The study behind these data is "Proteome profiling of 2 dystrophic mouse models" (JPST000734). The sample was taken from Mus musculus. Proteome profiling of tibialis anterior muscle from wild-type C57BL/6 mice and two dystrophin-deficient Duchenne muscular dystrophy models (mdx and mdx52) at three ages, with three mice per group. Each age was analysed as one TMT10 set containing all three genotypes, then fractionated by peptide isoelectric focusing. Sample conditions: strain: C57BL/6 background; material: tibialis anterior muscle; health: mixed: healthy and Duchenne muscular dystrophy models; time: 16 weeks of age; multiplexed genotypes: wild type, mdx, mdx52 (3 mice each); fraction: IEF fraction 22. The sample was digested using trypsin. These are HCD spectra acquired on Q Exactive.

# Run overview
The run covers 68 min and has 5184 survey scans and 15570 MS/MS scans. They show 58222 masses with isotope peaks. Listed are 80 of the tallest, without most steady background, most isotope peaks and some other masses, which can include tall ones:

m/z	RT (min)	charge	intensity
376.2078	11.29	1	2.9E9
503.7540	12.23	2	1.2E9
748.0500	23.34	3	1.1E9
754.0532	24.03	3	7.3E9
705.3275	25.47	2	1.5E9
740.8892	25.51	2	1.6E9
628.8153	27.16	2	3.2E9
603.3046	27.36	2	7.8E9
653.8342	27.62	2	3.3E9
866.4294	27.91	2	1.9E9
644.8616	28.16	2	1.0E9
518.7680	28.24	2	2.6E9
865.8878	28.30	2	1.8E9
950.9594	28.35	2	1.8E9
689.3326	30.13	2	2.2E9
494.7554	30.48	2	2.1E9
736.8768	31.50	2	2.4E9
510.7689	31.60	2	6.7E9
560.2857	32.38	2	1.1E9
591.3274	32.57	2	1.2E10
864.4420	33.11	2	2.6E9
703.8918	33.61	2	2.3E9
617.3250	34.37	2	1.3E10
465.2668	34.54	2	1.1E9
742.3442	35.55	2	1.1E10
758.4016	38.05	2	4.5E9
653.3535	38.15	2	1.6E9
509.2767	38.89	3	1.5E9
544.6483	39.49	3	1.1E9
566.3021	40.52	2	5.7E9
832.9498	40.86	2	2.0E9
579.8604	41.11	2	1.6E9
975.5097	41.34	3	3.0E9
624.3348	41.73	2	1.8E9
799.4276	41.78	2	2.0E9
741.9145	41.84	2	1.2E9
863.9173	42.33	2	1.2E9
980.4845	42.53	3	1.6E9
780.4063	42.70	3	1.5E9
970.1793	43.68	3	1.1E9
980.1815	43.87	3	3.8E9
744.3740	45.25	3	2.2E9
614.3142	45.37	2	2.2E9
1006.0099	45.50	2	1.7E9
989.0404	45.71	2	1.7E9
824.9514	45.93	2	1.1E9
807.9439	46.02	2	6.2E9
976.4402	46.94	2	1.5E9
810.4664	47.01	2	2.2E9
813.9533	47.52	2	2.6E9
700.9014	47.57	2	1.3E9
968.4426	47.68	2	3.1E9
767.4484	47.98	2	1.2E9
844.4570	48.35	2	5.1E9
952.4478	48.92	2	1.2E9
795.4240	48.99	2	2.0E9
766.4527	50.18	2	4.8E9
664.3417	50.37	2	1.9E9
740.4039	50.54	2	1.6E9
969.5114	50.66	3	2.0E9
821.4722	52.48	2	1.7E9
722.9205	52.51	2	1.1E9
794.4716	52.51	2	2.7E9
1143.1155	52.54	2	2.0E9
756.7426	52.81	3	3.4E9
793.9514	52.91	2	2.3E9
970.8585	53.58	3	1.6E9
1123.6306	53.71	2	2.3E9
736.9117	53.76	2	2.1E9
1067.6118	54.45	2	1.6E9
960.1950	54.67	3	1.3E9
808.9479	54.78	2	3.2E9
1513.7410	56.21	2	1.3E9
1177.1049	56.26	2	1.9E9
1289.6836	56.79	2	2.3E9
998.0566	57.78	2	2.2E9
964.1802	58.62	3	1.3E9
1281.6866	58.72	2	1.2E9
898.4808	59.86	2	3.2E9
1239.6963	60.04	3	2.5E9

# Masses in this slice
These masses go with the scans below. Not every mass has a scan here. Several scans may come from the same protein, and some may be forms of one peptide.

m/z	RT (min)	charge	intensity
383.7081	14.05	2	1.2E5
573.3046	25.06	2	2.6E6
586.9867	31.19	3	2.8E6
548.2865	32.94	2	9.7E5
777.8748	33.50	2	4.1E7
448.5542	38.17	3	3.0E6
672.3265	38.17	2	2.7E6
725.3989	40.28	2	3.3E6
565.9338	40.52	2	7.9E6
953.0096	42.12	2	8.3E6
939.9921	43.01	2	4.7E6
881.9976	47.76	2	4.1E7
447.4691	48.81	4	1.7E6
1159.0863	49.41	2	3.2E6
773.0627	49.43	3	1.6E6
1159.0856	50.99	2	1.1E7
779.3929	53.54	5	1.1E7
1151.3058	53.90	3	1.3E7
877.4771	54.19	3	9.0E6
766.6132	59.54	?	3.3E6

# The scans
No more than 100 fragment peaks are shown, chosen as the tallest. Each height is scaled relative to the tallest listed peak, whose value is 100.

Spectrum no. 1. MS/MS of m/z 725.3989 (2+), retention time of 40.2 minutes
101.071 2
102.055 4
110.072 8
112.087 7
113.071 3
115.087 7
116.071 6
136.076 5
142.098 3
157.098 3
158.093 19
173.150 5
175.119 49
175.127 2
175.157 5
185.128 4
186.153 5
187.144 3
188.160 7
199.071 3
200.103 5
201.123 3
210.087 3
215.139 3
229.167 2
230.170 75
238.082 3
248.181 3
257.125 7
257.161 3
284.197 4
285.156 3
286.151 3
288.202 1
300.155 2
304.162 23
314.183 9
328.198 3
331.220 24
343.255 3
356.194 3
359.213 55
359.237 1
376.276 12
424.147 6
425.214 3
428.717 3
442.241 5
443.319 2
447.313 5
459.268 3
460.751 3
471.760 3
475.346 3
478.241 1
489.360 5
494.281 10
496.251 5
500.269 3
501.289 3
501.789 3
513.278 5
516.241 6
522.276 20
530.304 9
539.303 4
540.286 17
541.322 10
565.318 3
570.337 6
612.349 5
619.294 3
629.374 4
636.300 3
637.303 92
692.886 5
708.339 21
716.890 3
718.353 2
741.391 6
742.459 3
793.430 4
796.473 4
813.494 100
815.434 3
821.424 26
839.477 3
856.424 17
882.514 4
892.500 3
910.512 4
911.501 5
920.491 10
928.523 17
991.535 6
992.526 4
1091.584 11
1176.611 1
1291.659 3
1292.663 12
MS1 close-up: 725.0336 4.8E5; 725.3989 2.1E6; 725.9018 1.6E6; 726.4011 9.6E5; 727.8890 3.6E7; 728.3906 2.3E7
Top candidate: [+229.1629]-EYN[+0.9840]ALVAQGVR
Reliability: very strong
Protein: Mth938 domain-containing protein (Aamdc, Q8R0P4)
Ion assignments: y8 813.494, b3 637.303, cleaved tag 230.170, b1 359.213, y1 175.119, b5 821.424, a1 331.220, b4 708.339, b2 522.276, y1-NH3 158.093, y9 928.523, y10 1091.584, a2 494.281, b6 920.491, y3-NH3 314.183, y5 530.304, internal-AQG 257.125, imm R-NH3 112.087, b7 991.535, imm Y 136.076, y4-NH3 442.241, internal-AQ 200.103, y6-NH3 612.349, y9-NH3 911.501, y5-NH3 513.278, y6 629.374, internal-ALV 284.197, a5 793.430, internal-AL 185.128, y8-NH3 796.473, imm E 102.055, internal-GV 157.098, y7 742.459, parent-NH3²⁺ 716.890, internal-QGV 285.156, internal-VAQG 356.194, b3-H2O 619.294, a6 892.500, y4 459.268, y2-NH3 257.161, imm Q 101.071, internal-N[+0.9840]AL 300.155, b9 1176.611

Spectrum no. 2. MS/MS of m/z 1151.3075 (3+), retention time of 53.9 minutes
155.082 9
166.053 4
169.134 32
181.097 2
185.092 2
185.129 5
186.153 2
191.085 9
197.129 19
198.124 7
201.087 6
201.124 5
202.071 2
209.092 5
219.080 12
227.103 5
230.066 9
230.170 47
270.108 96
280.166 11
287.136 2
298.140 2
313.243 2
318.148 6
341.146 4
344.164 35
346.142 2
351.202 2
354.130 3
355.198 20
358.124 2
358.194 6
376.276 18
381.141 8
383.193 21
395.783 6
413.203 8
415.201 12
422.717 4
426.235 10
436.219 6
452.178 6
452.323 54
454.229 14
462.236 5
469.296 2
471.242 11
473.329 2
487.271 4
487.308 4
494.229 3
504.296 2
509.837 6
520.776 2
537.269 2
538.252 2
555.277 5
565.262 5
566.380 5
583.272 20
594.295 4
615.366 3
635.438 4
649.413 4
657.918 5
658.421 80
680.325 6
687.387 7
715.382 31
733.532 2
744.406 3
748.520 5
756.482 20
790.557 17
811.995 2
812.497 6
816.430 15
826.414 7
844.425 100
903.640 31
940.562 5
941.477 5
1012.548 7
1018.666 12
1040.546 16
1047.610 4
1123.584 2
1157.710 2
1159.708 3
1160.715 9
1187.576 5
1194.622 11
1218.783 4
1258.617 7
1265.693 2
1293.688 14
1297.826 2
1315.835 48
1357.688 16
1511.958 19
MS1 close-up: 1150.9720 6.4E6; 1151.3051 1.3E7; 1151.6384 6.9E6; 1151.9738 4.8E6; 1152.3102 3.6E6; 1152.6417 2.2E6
Top candidate: [+229.1629]-EQK[+100.0160]EPVM[+15.9949]AVPGDLAEPVPSLDLGK[+229.1629]K[+229.1629] via the M+1 peak
Reliability: strong
Protein: Myozenin-3 (Myoz3, Q8R4E4)
Ion assignments: b4 844.425, internal-PGD 270.108, y8²⁺ 658.421, y4²⁺ 452.323, y8 1315.835, cleaved tag 230.170, internal-PVM[+15.9949] 344.164, internal-PV-CO 169.134, y4 903.640, b3 715.382, internal-PGDL 383.193, internal-QK[+100.0160]EP 583.272, y10²⁺ 756.482, y10 1511.958, internal-PV 197.129, y1 376.276, y3 790.557, b9 1357.688, b6 1040.546, a4 816.430, internal-PGDLA 454.229, b9-CH4SO 1293.688, y5 1018.666, internal-PVM[+15.9949]A 415.201, internal-M[+15.9949]A 219.080, b5²⁺ 471.242, b8-CH4SO 1194.622, internal-M[+15.9949]A-CO 191.085, internal-PG 155.082, internal-PSLD 413.203, a3 687.387, b8 1258.617, a6 1012.548, b4-H2O 826.414, internal-AE 201.087, y11-NH3²⁺ 812.497, y5²⁺ 509.837, internal-VM[+15.9949]A 318.148, b3²⁺ 358.194, y3²⁺ 395.783, b7 1187.576, internal-EP 227.103, internal-EP-H2O 209.092, y6²⁺ 566.380, b5 941.477, internal-LA 185.129, internal-SL 201.124, b5-H2O²⁺ 462.236, b4²⁺ 422.717, y8-H2O²⁺ 649.413, y7 1218.783, b2 487.271, y16²⁺ 1047.610, b7²⁺ 594.295, y11-H2O²⁺ 811.995, y2 733.532, y8-H2O 1297.826, internal-AEP 298.140, b6²⁺ 520.776, internal-PS 185.092, b7-CH4SO 1123.584

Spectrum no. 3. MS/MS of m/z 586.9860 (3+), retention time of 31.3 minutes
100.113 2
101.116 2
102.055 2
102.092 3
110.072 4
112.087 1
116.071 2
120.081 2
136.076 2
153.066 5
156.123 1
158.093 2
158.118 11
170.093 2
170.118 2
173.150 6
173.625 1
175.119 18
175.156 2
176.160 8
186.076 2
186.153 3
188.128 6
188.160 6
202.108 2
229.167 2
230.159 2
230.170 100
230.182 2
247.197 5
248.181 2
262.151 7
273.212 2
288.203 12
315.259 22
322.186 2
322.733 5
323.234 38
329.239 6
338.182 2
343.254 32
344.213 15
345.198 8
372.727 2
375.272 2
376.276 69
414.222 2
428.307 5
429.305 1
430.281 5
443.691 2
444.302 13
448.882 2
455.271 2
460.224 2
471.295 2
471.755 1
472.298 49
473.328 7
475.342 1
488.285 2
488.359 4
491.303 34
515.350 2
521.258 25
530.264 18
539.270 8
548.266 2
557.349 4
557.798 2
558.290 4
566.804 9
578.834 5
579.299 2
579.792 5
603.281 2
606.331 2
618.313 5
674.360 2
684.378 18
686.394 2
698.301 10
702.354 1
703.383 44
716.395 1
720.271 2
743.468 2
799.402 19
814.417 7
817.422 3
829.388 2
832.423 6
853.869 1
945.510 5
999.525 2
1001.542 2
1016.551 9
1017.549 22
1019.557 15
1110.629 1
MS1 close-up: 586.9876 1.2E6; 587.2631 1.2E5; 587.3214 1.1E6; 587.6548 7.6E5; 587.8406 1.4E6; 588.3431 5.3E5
Top candidate: no reliable match

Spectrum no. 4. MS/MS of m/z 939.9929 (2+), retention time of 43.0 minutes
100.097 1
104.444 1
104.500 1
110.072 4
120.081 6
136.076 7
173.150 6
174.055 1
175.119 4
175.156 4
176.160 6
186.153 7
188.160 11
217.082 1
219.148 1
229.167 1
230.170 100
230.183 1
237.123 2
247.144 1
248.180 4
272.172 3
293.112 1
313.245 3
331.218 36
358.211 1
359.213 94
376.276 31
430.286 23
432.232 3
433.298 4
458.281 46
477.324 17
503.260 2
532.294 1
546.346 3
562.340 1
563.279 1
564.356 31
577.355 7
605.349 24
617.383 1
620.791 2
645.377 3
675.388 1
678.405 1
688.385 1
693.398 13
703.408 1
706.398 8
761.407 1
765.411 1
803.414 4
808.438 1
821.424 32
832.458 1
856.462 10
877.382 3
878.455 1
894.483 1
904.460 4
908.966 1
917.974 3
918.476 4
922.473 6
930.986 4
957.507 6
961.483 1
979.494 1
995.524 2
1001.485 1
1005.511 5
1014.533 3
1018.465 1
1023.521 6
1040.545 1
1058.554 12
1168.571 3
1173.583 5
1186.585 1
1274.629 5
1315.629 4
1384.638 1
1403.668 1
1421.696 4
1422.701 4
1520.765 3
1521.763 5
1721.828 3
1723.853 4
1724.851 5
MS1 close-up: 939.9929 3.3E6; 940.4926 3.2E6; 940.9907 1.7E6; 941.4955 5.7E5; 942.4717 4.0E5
Top candidate: [+229.1629]-EVFTDTTYESTK[+229.1629]
Reliability: very strong
Protein: Myosin-binding protein C, fast-type (Mybpc2, Q5XKE0)
Ion assignments: cleaved tag 230.170, b1 359.213, b2 458.281, a1 331.218, b5 821.424, y1 376.276, y3 564.356, b3 605.349, a2 430.286, y2 477.324, y4 693.398, y7 1058.554, y5 856.462, b4 706.398, imm Y 136.076, a3 577.355, y6 957.507, imm F 120.081, b7 1023.521, b6 922.473, b7-H2O 1005.511, y9 1274.629, y11 13C 1521.763, y8 1173.583, b6-H2O 904.460, parent-H2O²⁺ 930.986, y10 13C 1422.701, y10 1421.696, b9 1315.629, b5-H2O 803.414, y11 1520.765, y3-H2O 546.346, b8-H2O 1168.571, a7 995.524, b8 1186.585, internal-TD 217.082, a4 678.405, y7-H2O 1040.545, a6 894.483, y4-H2O 675.388, internal-VF 247.144, b4-H2O 688.385, internal-YE 293.112, b10-H2O 1384.638, internal-VF-CO 219.148

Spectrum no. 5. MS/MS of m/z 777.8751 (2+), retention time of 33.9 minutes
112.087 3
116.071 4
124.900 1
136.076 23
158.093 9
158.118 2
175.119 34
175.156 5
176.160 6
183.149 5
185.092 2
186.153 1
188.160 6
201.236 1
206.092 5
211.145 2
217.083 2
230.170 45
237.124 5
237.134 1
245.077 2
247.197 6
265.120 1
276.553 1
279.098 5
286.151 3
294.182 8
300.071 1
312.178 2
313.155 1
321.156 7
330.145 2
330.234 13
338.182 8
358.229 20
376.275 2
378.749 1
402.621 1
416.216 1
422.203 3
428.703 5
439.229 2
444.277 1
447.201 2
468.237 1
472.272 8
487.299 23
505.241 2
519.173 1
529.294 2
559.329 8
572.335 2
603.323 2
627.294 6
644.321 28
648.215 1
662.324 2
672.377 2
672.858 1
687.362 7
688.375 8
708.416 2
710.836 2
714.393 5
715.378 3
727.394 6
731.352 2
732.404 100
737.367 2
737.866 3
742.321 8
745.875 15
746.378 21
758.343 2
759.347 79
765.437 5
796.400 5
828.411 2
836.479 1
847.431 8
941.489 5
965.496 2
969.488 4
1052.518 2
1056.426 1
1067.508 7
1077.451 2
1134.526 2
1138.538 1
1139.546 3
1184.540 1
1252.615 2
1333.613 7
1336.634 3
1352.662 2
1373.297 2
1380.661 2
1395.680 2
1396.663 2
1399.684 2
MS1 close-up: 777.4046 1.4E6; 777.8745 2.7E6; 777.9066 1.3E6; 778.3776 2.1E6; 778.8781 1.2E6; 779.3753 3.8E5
Top candidate: [+229.1629]-QNGDDPLM[+15.9949]TYR
Reliability: very strong
Protein: Prelamin-A/C (Lmna, P48678)
Ion assignments: y6-CH4SO 732.404, b5 759.347, cleaved tag 230.170, y1 175.119, b4 644.321, imm Y 136.076, parent-CH4SO²⁺ 13C 746.378, b1 358.229, parent-CH4SO²⁺ 745.875, a1 330.234, y1-NH3 158.093, y2 338.182, b5-NH3 742.321, y7-CH4SO 847.431, b2 472.272, y2-NH3 321.156, b4-NH3 627.294, a7 941.489, y6 796.400, b7 969.488, imm R-NH3 112.087, y3-NH3 422.203, a5 731.352, b3 529.294, b8-CH4SO 1052.518, y3 439.229, a2 444.277

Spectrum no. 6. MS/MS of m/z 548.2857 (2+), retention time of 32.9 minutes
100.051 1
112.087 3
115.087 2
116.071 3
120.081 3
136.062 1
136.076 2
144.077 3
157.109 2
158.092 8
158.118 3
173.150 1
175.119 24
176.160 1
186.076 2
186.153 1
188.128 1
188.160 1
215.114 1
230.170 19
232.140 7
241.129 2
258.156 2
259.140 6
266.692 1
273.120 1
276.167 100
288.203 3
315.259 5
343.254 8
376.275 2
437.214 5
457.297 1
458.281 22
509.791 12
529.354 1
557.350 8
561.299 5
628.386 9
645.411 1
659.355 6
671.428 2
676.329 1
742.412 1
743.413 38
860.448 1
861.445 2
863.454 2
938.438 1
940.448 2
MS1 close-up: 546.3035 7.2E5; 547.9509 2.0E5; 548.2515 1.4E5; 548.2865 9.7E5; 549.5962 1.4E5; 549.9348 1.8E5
Top candidate: [+229.1629]-LNSDFDR
Reliability: strong
Protein: NADP-dependent malic enzyme (Me1, P06801)
Ion assignments: y1 175.119, cleaved tag 230.170, y1-NH3 158.092, b1 343.254, b4 659.355, a1 315.259, y3 437.214, imm R-NH3 112.087, imm F 120.081, y1-H2O 157.109, y2-NH3 273.120, b2 457.297

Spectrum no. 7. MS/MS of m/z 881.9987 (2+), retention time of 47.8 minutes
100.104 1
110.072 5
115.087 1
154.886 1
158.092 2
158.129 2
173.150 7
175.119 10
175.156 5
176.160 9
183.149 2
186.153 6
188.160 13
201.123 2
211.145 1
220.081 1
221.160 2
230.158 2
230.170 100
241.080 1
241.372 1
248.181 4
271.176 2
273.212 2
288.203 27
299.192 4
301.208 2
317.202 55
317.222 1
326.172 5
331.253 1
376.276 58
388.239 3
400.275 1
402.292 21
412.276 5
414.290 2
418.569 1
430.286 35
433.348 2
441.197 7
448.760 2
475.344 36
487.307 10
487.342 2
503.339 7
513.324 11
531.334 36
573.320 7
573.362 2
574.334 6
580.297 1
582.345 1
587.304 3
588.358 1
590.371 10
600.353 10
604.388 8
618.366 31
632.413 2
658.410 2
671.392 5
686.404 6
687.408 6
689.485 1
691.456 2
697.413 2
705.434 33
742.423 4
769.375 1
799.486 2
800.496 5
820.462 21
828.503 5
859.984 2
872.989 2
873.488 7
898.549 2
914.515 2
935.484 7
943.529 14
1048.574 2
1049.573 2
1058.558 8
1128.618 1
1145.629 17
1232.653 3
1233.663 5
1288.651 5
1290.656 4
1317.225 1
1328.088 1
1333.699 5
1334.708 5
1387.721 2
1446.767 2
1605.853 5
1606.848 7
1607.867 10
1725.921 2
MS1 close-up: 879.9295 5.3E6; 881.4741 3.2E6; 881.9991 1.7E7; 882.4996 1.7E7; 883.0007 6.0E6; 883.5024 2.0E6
Top candidate: [+229.1629]-SLTSPLDDTEVK[+229.1629]
Reliability: very strong
Protein: Vesicle-associated membrane protein-associated protein B (Vapb, Q9QY76)
Ion assignments: cleaved tag 230.170, y1 376.276, b1 317.202, y2 475.344, b3 531.334, b2 430.286, y4 705.434, b4 618.366, y5 820.462, a2 402.292, y8 1145.629, b7 943.529, b3-H2O 513.324, b4-H2O 600.353, a4 590.371, b8 1058.558, y3 604.388, internal-PLDD 441.197, y6 935.484, a3 503.339, y8²⁺ 573.320, parent-NH3²⁺ 873.488, y10 13C 1334.708, b10 1288.651, b2-H2O 412.276, b6 828.503, internal-PLD 326.172, y10 1333.699, y9 1232.653, parent-H2O²⁺ 872.989, b11 1387.721, b5-H2O 697.413, internal-PL-CO 183.149, y7 13C 1049.573, y7 1048.574, internal-PL 211.145

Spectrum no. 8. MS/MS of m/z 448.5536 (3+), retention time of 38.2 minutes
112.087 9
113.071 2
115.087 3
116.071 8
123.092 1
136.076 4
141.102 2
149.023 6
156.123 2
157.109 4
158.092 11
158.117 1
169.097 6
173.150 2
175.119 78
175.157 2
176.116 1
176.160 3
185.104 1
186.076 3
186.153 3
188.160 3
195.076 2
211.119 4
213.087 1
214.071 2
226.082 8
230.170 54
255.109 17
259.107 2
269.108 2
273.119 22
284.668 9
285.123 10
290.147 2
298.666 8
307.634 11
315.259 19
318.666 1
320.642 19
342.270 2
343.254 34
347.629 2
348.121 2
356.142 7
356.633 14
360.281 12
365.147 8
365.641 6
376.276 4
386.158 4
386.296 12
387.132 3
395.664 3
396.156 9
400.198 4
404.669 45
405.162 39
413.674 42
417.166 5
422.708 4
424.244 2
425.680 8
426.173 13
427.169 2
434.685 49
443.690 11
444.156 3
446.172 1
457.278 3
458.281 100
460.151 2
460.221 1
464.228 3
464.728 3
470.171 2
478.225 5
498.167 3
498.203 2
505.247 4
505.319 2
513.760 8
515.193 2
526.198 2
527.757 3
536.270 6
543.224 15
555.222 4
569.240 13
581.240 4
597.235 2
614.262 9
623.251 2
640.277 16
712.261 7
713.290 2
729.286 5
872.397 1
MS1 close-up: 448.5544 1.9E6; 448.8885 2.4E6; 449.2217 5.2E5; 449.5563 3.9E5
Top candidate: [+229.1629]-LDPAYQVDR with a calcium ion in place of two protons (+37.947 Da) (unlocalised)
Reliability: strong
Protein: Myosin-binding protein C, fast-type (Mybpc2, Q5XKE0)
Ion assignments: b2 458.281, y1 175.119, cleaved tag 230.170, y7-H2O²⁺ 434.685, b1 343.254, a1 315.259, y1-NH3 158.092, y7²⁺ 443.690, imm R-NH3 112.087, internal-PAYQVD[+37.9469] 712.261, y4 555.222, y1-H2O 157.109, imm Y 136.076, y6-H2O²⁺ 386.158, y4-H2O²⁺ 269.108, internal-PAYQ 460.221

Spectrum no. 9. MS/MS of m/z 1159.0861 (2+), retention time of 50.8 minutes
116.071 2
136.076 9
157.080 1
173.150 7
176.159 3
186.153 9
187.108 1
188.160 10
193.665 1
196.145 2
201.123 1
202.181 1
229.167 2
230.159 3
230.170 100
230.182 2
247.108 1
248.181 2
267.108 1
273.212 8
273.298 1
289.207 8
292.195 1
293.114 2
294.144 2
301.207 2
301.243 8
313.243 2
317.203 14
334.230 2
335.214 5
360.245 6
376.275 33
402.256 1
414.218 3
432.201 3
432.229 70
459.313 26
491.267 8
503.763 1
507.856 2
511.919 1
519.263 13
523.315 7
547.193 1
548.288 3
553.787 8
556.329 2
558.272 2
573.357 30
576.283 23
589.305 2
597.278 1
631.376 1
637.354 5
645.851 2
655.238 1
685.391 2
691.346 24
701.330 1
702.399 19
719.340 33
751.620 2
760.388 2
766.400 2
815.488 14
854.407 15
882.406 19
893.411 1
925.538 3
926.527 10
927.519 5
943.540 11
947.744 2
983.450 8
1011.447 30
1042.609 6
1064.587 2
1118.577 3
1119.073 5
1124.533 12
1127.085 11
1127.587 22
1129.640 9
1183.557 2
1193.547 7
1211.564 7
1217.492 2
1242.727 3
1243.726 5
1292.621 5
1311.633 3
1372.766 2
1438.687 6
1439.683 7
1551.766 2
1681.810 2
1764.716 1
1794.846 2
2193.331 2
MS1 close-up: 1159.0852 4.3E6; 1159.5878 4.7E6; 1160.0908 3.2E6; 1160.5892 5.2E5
Top candidate: [+229.1629]-SDSGE[+14.0157]YELSVQIENM[+15.9949]K[+229.1629]
Reliability: strong
Protein: Myosin-binding protein C, fast-type (Mybpc2, Q5XKE0)
Ion assignments: cleaved tag 230.170, b2 432.229, y1 376.275, b5 719.340, y3-CH4SO 573.357, b7 1011.447, y2-CH4SO 459.313, a5 691.346, b4 576.283, parent-CH4SO²⁺ 13C 1127.587, y4-CH4SO 702.399, b6 882.406, a6 854.407, b1 317.203, y5-CH4SO 815.488, b3 519.263, b8 1124.533, parent-CH4SO²⁺ 1127.085, y6-CH4SO 943.540, y8-CH4SO 1129.640, imm Y 136.076, a7 983.450, a1 289.207, a3 491.267, y2 523.315, b9-H2O 1193.547, b9 1211.564, b11 13C 1439.683, y7-CH4SO 1042.609, b11 1438.687, b10-H2O 1292.621, y3 637.354, b2-H2O 414.218, a4 548.288, y9-CH4SO 1242.727, b4-H2O 558.272, b12 1551.766, y4 766.400, b14 1794.846, b5-H2O 701.330

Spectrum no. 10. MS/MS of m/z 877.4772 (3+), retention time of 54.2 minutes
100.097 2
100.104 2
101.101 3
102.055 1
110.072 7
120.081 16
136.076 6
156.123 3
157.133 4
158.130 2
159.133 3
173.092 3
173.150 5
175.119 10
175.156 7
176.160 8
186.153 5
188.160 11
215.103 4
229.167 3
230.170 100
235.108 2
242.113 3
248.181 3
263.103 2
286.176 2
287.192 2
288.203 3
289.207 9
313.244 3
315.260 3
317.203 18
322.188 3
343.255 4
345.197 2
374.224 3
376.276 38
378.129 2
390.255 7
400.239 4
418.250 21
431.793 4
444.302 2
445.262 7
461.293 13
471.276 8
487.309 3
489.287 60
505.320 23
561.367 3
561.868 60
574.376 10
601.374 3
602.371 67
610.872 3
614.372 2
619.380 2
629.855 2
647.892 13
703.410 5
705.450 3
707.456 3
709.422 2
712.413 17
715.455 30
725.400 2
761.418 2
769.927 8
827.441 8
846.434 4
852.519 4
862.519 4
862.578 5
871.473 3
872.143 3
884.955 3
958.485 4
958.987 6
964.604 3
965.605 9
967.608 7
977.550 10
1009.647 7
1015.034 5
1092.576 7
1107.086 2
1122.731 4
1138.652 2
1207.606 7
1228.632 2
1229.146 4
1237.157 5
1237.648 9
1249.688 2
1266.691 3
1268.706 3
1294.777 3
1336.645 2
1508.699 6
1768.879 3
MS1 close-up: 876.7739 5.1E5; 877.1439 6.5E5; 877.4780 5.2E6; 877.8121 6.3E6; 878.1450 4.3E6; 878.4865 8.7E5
Top candidate: [+229.1629]-STAIIFDDDEGDLFK[+229.1629]EK[+229.1629]
Reliability: very strong
Protein: WASH complex subunit 2 (Washc2, Q6PGL7)
Ion assignments: cleaved tag 230.170, b4 602.371, b3 489.287, y5²⁺ 561.868, y1 376.276, b5 715.455, y2 505.320, b2 418.250, b1 317.203, y8²⁺ 712.413, imm F 120.081, y7²⁺ 647.892, a3 461.293, a4 574.376, b7 977.550, a1 289.207, y9²⁺ 769.927, y10²⁺ 827.441, b3-H2O 471.276, y4 1009.647, a2 390.255, b9 1207.606, b8 1092.576, y12²⁺ 13C 958.987, b12 1508.699, y8-H2O²⁺ 703.410, y3 862.578, y13²⁺ 1015.034, y12²⁺ 958.485, y5 1122.731, b6 862.519, y3²⁺ 431.793, b2-H2O 400.239, y2-H2O 487.309, y7 1294.777, parent-H2O³⁺ 871.473, internal-TA 173.092, y6-NH3²⁺ 610.872, y11²⁺ 884.955, y6²⁺ 619.380, y9-NH3²⁺ 761.418, internal-TAI 286.176, internal-FD 263.103, internal-FD-CO 235.108, internal-FDD 378.129, b10 1336.645, y15²⁺ 1107.086, imm E 102.055

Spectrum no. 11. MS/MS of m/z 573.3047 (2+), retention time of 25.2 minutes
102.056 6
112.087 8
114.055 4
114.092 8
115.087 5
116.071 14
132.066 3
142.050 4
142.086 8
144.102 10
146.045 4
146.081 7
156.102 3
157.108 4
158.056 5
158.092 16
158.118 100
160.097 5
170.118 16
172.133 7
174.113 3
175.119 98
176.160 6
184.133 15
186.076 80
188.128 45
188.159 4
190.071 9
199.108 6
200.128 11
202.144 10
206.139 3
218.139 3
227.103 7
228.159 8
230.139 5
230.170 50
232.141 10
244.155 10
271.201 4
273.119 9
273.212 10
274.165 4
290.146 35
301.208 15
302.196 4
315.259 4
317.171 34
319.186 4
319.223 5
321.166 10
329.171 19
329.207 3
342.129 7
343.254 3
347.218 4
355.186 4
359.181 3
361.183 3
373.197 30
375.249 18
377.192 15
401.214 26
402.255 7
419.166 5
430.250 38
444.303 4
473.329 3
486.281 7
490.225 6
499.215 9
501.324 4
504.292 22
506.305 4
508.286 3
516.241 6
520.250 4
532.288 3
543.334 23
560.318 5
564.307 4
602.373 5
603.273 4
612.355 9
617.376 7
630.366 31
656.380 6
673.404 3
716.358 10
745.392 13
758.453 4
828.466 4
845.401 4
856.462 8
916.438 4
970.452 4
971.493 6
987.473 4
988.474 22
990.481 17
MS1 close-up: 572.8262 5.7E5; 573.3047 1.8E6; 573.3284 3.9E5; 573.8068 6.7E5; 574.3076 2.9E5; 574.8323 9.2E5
Top candidate: [+229.1629]-AELSPEDR
Reliability: very strong
Protein: Coiled-coil domain-containing protein 167 (Ccdc167, Q9D162)
Ion assignments: y1 175.119, cleaved tag 230.170, b2 430.250, y2 290.146, b4 630.366, b3 543.334, y1-NH3 158.092, b1 301.208, a1 273.212, y6 716.358, y4-NH3 499.215, b4-H2O 612.355, y2-NH3 273.119, b6 856.462, imm R-NH3 112.087, a2 402.255, internal-PED 342.129, b7 971.493, y4 516.241, imm E 102.056, a4 602.373, y1-H2O 157.108, y7 845.401, a6 828.466, y5 603.273

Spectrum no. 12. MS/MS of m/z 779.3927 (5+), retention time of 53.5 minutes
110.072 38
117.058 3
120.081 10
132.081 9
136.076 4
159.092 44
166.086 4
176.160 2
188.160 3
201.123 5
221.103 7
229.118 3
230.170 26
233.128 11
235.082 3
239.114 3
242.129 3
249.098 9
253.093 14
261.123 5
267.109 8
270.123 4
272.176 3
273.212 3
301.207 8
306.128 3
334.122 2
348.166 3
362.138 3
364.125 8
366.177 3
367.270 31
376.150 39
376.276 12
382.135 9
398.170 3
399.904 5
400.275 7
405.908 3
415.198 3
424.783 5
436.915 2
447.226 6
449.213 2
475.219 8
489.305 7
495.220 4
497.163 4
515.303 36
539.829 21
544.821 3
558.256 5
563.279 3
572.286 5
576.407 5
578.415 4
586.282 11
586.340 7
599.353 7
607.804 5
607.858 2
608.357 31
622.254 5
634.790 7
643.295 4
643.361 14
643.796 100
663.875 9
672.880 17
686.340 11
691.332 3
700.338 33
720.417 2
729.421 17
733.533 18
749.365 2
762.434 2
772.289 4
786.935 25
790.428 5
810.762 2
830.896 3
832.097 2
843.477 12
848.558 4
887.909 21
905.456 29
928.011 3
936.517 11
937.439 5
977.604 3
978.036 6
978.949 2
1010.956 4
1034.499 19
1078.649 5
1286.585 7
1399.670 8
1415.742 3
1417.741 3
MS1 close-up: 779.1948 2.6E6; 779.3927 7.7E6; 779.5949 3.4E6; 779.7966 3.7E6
Top candidate: [+229.1629]-AVDAGFDEHDIPYDVM[+15.9949]WLDIEHTEDK[+229.1629]K[+229.1629] via the M+1 peak
Reliability: very strong
Protein: Neutral alpha-glucosidase C (Ganc, Q8BVW0)
Ion assignments: b10²⁺ 643.796, imm W 159.092, internal-PYD 376.150, imm H 110.072, b3 515.303, b11²⁺ 700.338, y2²⁺ 367.270, y6²⁺ 608.357, b7 905.456, cleaved tag 230.170, y9²⁺ 786.935, b14²⁺ 887.909, y5²⁺ 539.829, b8 1034.499, y2 733.533, y8²⁺ 729.421, y7²⁺ 672.880, b5 643.361, internal-HD 253.093, y10²⁺ 843.477, y1 376.276, y11²⁺ 936.517, internal-PY-CO 233.128, b9²⁺ 586.282, imm F 120.081, y7-H2O²⁺ 663.875, internal-EH-H2O 249.098, internal-DEH 382.135, b1 301.207, internal-DEH-H2O 364.125, internal-PYDV 475.219, internal-EH 267.109, b11 1399.670, b10 1286.585, b4 586.340, y6-H2O²⁺ 599.353, internal-HT-H2O 221.103, b2 400.275, y4²⁺ 489.305, b10-H2O²⁺ 634.790, b6 790.428, y5 1078.649, internal-PY 261.123, internal-PYDVM[+15.9949] 622.254, y3²⁺ 424.783, b15²⁺ 937.439, internal-DI-CO 201.123, internal-EHDI 495.220, b16²⁺ 1010.956, imm Y 136.076, y3 848.558, internal-DEHD 497.163, a1 273.212, internal-WLD 415.198, y4 977.604, y6³⁺ 405.908, b11-H2O²⁺ 691.332, internal-HT 239.114, internal-DVM[+15.9949] 362.138, internal-DI 229.118, y11-NH3²⁺ 928.011, internal-HDI 366.177, internal-M[+15.9949]W-CO 306.128, internal-M[+15.9949]W 334.122, y8-H2O²⁺ 720.417, a6 762.434

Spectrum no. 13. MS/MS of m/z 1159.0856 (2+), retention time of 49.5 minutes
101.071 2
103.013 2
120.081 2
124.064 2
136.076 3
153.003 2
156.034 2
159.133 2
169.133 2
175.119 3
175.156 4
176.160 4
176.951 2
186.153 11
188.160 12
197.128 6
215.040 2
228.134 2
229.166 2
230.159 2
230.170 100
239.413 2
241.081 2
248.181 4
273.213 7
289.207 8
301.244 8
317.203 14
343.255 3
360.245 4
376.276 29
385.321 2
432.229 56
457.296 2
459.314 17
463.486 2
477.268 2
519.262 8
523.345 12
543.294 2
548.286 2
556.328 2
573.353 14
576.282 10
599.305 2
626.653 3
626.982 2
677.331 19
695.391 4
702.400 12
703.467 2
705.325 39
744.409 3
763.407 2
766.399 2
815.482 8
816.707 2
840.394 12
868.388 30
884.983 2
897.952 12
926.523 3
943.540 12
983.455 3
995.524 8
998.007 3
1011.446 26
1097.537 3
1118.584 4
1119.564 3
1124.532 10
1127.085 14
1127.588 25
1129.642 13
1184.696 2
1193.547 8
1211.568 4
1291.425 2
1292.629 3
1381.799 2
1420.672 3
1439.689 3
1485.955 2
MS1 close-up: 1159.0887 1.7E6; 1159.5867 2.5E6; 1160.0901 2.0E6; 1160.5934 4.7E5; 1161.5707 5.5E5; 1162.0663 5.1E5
Same precursor as scan 9. A modification may sit on another residue here, which would move the fragments between the two sites. The peaks in common include scan 9's b2, b3, b4, b7, b8, b9, y1 and y4.
Top candidate: [+229.1629]-SDSGEYE[+14.0157]LSVQIENM[+15.9949]K[+229.1629]
Reliability: strong
Protein: Myosin-binding protein C, fast-type (Mybpc2, Q5XKE0)
Ion assignments: cleaved tag 230.170, b2 432.229, b5 705.325, b6 868.388, y1 376.276, b7 1011.446, parent-CH4SO²⁺ 13C 1127.588, a5 677.331, y2-CH4SO 459.314, y3-CH4SO 573.353, parent-CH4SO²⁺ 1127.085, b1 317.203, y8-CH4SO 1129.642, y4-CH4SO 702.400, a6 840.394, y6-CH4SO 943.540, b4 576.282, b8 1124.532, b3 519.262, a1 289.207, y5-CH4SO 815.482, b9-H2O 1193.547, b9 1211.568, b10-H2O 1292.629, a7 983.455, imm Y 136.076, b11-H2O 1420.672, a4 548.286, y4 766.399, imm Q 101.071

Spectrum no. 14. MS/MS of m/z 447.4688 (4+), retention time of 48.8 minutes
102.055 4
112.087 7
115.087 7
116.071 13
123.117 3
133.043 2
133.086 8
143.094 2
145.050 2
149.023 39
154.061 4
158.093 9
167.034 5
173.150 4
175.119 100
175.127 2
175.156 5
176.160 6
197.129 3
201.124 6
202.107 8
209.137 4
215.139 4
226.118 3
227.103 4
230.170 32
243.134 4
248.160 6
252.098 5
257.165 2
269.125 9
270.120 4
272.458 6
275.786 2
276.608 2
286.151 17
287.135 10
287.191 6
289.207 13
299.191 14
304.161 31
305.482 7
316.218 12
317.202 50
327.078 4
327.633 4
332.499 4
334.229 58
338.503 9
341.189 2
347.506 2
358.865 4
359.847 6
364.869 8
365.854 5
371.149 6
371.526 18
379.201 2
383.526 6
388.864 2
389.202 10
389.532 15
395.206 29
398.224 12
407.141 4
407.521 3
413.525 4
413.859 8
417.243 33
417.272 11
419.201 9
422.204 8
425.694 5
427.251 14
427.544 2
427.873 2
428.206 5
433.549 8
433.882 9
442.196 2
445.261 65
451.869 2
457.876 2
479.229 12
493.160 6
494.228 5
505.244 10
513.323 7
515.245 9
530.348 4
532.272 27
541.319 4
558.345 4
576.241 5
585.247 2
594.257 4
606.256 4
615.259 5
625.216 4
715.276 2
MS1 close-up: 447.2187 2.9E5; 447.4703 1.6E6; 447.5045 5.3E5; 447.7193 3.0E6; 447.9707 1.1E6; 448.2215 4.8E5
Top candidate: [+229.1629]-SQLSC[+57.0215]VVVDDIER with a calcium ion in place of two protons (+37.947 Da); the site is not settled
Reliability: strong
Protein: Vesicle-fusing ATPase (Nsf, P46460)
Ion assignments: y1 175.119, b2 445.261, b1 317.202, y3 417.243, cleaved tag 230.170, y2 304.161, y4 532.272, y2-H2O 286.151, b2-H2O 427.251, a1 289.207, y2-NH3 287.135, y4-NH3 515.245, y1-NH3 158.093, imm R-NH3 112.087, internal-LS 201.124, y10²⁺ 615.259, b3 558.345, a3 530.348, imm E 102.055, internal-IE-CO 215.139, y10-H2O²⁺ 606.256, internal-IE 243.134, b3-NH3 541.319, imm C(cam) 133.043, y7²⁺ 442.196

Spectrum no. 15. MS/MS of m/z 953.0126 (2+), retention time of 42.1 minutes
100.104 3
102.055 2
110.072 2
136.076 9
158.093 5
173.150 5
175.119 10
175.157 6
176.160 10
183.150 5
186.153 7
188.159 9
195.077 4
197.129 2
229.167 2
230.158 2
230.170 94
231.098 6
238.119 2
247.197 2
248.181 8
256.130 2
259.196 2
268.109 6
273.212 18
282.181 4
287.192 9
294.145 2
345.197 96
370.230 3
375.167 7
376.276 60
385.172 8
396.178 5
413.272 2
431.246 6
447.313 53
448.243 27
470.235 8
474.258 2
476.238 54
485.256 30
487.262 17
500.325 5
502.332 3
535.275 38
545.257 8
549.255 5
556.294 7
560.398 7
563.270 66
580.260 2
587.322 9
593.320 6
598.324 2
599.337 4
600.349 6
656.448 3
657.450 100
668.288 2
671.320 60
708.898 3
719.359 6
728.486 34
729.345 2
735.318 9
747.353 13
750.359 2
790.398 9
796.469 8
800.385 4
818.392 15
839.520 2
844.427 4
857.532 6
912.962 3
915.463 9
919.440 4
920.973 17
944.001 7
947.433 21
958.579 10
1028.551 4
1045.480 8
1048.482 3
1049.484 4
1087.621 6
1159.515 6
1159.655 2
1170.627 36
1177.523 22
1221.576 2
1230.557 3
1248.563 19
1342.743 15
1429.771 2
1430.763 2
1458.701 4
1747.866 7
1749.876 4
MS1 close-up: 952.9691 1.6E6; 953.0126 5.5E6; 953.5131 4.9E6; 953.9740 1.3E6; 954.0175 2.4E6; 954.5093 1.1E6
Top candidate: [+229.1629]-DMSPSAETEAPLAK[+229.1629]
Reliability: strong
Protein: Microtubule-associated protein 4 (Map4, P27546)
Ion assignments: y4 657.450, b1 345.197, cleaved tag 230.170, b3 563.270, y1 376.276, b2 476.238, y2 447.313, a3 535.275, y5 728.486, a2 448.243, b9 1177.523, b7 947.433, b10 1248.563, y11 1342.743, b6 818.392, b5 747.353, y7 958.579, a6 790.398, b3-H2O 545.257, internal-PSAE 385.172, parent-H2O²⁺ 944.001, y3 560.398, b9-H2O 1159.515, y6 857.532, y8 1087.621, a5 719.359, internal-ET 231.098, a7 919.440, internal-APL 282.181, b6-H2O 800.385, b12 1458.701, b8 1048.482, b10-H2O 1230.557, y12 13C 1430.763, internal-PSA-H2O 238.119, imm E 102.055, y12 1429.771, internal-PSA 256.130, y6-H2O 839.520, b5-H2O 729.345

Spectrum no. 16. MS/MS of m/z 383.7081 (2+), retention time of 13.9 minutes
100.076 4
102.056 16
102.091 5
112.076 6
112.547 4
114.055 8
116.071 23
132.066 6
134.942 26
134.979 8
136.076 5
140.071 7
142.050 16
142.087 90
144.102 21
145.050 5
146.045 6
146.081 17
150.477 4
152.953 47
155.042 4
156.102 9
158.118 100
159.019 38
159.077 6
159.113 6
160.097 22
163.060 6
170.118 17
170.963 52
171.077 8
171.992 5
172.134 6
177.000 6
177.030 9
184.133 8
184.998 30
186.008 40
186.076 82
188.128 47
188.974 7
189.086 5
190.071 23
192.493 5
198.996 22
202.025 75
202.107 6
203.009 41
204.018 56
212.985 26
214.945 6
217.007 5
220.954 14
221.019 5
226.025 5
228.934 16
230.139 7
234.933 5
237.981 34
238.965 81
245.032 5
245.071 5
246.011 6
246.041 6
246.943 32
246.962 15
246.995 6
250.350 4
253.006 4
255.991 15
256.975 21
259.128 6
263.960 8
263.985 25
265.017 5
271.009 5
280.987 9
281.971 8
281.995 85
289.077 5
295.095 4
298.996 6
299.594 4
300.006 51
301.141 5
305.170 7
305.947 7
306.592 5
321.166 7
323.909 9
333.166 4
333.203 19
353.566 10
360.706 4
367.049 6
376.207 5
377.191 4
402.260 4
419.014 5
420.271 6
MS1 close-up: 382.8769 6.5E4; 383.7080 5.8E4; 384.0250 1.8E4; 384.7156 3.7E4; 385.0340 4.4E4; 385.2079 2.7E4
Top candidate: no confident match

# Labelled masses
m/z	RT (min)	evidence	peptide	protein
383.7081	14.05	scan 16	unlabelled	-
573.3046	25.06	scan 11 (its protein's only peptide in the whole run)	[+229.1629]-AELSPEDR	Ccdc167 (rests on one peptide)
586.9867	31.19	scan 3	unlabelled	-
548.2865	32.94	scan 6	[+229.1629]-LNSDFDR	Me1
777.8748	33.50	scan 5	[+229.1629]-QNGDDPLM[+15.9949]TYR	Lmna
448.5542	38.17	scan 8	[+229.1629]-LDPAYQVDR with a calcium ion in place of two protons (+37.947 Da) (unlocalised)	Mybpc2
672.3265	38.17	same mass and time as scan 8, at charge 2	[+229.1629]-LDPAYQVDR plus a calcium ion in place of two protons (+37.947 Da), site not determined	Mybpc2
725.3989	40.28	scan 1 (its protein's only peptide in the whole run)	[+229.1629]-EYN[+0.9840]ALVAQGVR	Aamdc (rests on one peptide)
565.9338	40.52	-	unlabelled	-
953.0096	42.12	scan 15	[+229.1629]-DMSPSAETEAPLAK[+229.1629]	Map4
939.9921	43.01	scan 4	[+229.1629]-EVFTDTTYESTK[+229.1629]	Mybpc2
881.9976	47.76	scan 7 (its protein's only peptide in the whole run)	[+229.1629]-SLTSPLDDTEVK[+229.1629]	Vapb (rests on one peptide)
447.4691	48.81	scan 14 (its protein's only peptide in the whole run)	[+229.1629]-SQLSC[+57.0215]VVVDDIER plus a calcium ion in place of two protons (+37.947 Da), site not determined	Nsf (rests on one peptide)
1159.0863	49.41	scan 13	[+229.1629]-SDSGEYE[+14.0157]LSVQIENM[+15.9949]K[+229.1629]	Mybpc2
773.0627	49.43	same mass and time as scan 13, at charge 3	[+229.1629]-SDSGEYE[+14.0157]LSVQIENM[+15.9949]K[+229.1629]	Mybpc2
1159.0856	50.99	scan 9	[+229.1629]-SDSGE[+14.0157]YELSVQIENM[+15.9949]K[+229.1629]	Mybpc2
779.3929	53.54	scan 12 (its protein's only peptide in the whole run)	[+229.1629]-AVDAGFDEHDIPYDVM[+15.9949]WLDIEHTEDK[+229.1629]K[+229.1629] via the M+1 peak	Ganc (rests on one peptide)
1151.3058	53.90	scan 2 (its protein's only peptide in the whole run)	[+229.1629]-EQK[+100.0160]EPVM[+15.9949]AVPGDLAEPVPSLDLGK[+229.1629]K[+229.1629] via the M+1 peak	Myoz3 (rests on one peptide)
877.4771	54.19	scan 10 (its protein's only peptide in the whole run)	[+229.1629]-STAIIFDDDEGDLFK[+229.1629]EK[+229.1629]	Washc2 (rests on one peptide)
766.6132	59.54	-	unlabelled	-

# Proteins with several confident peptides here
- Scans 4, 8, 9 and 13: 3 peptides of Myosin-binding protein C, fast-type (Mybpc2, Q5XKE0). These scans cover residues 257-265, 686-697 and 900-915 of its 1136 residues.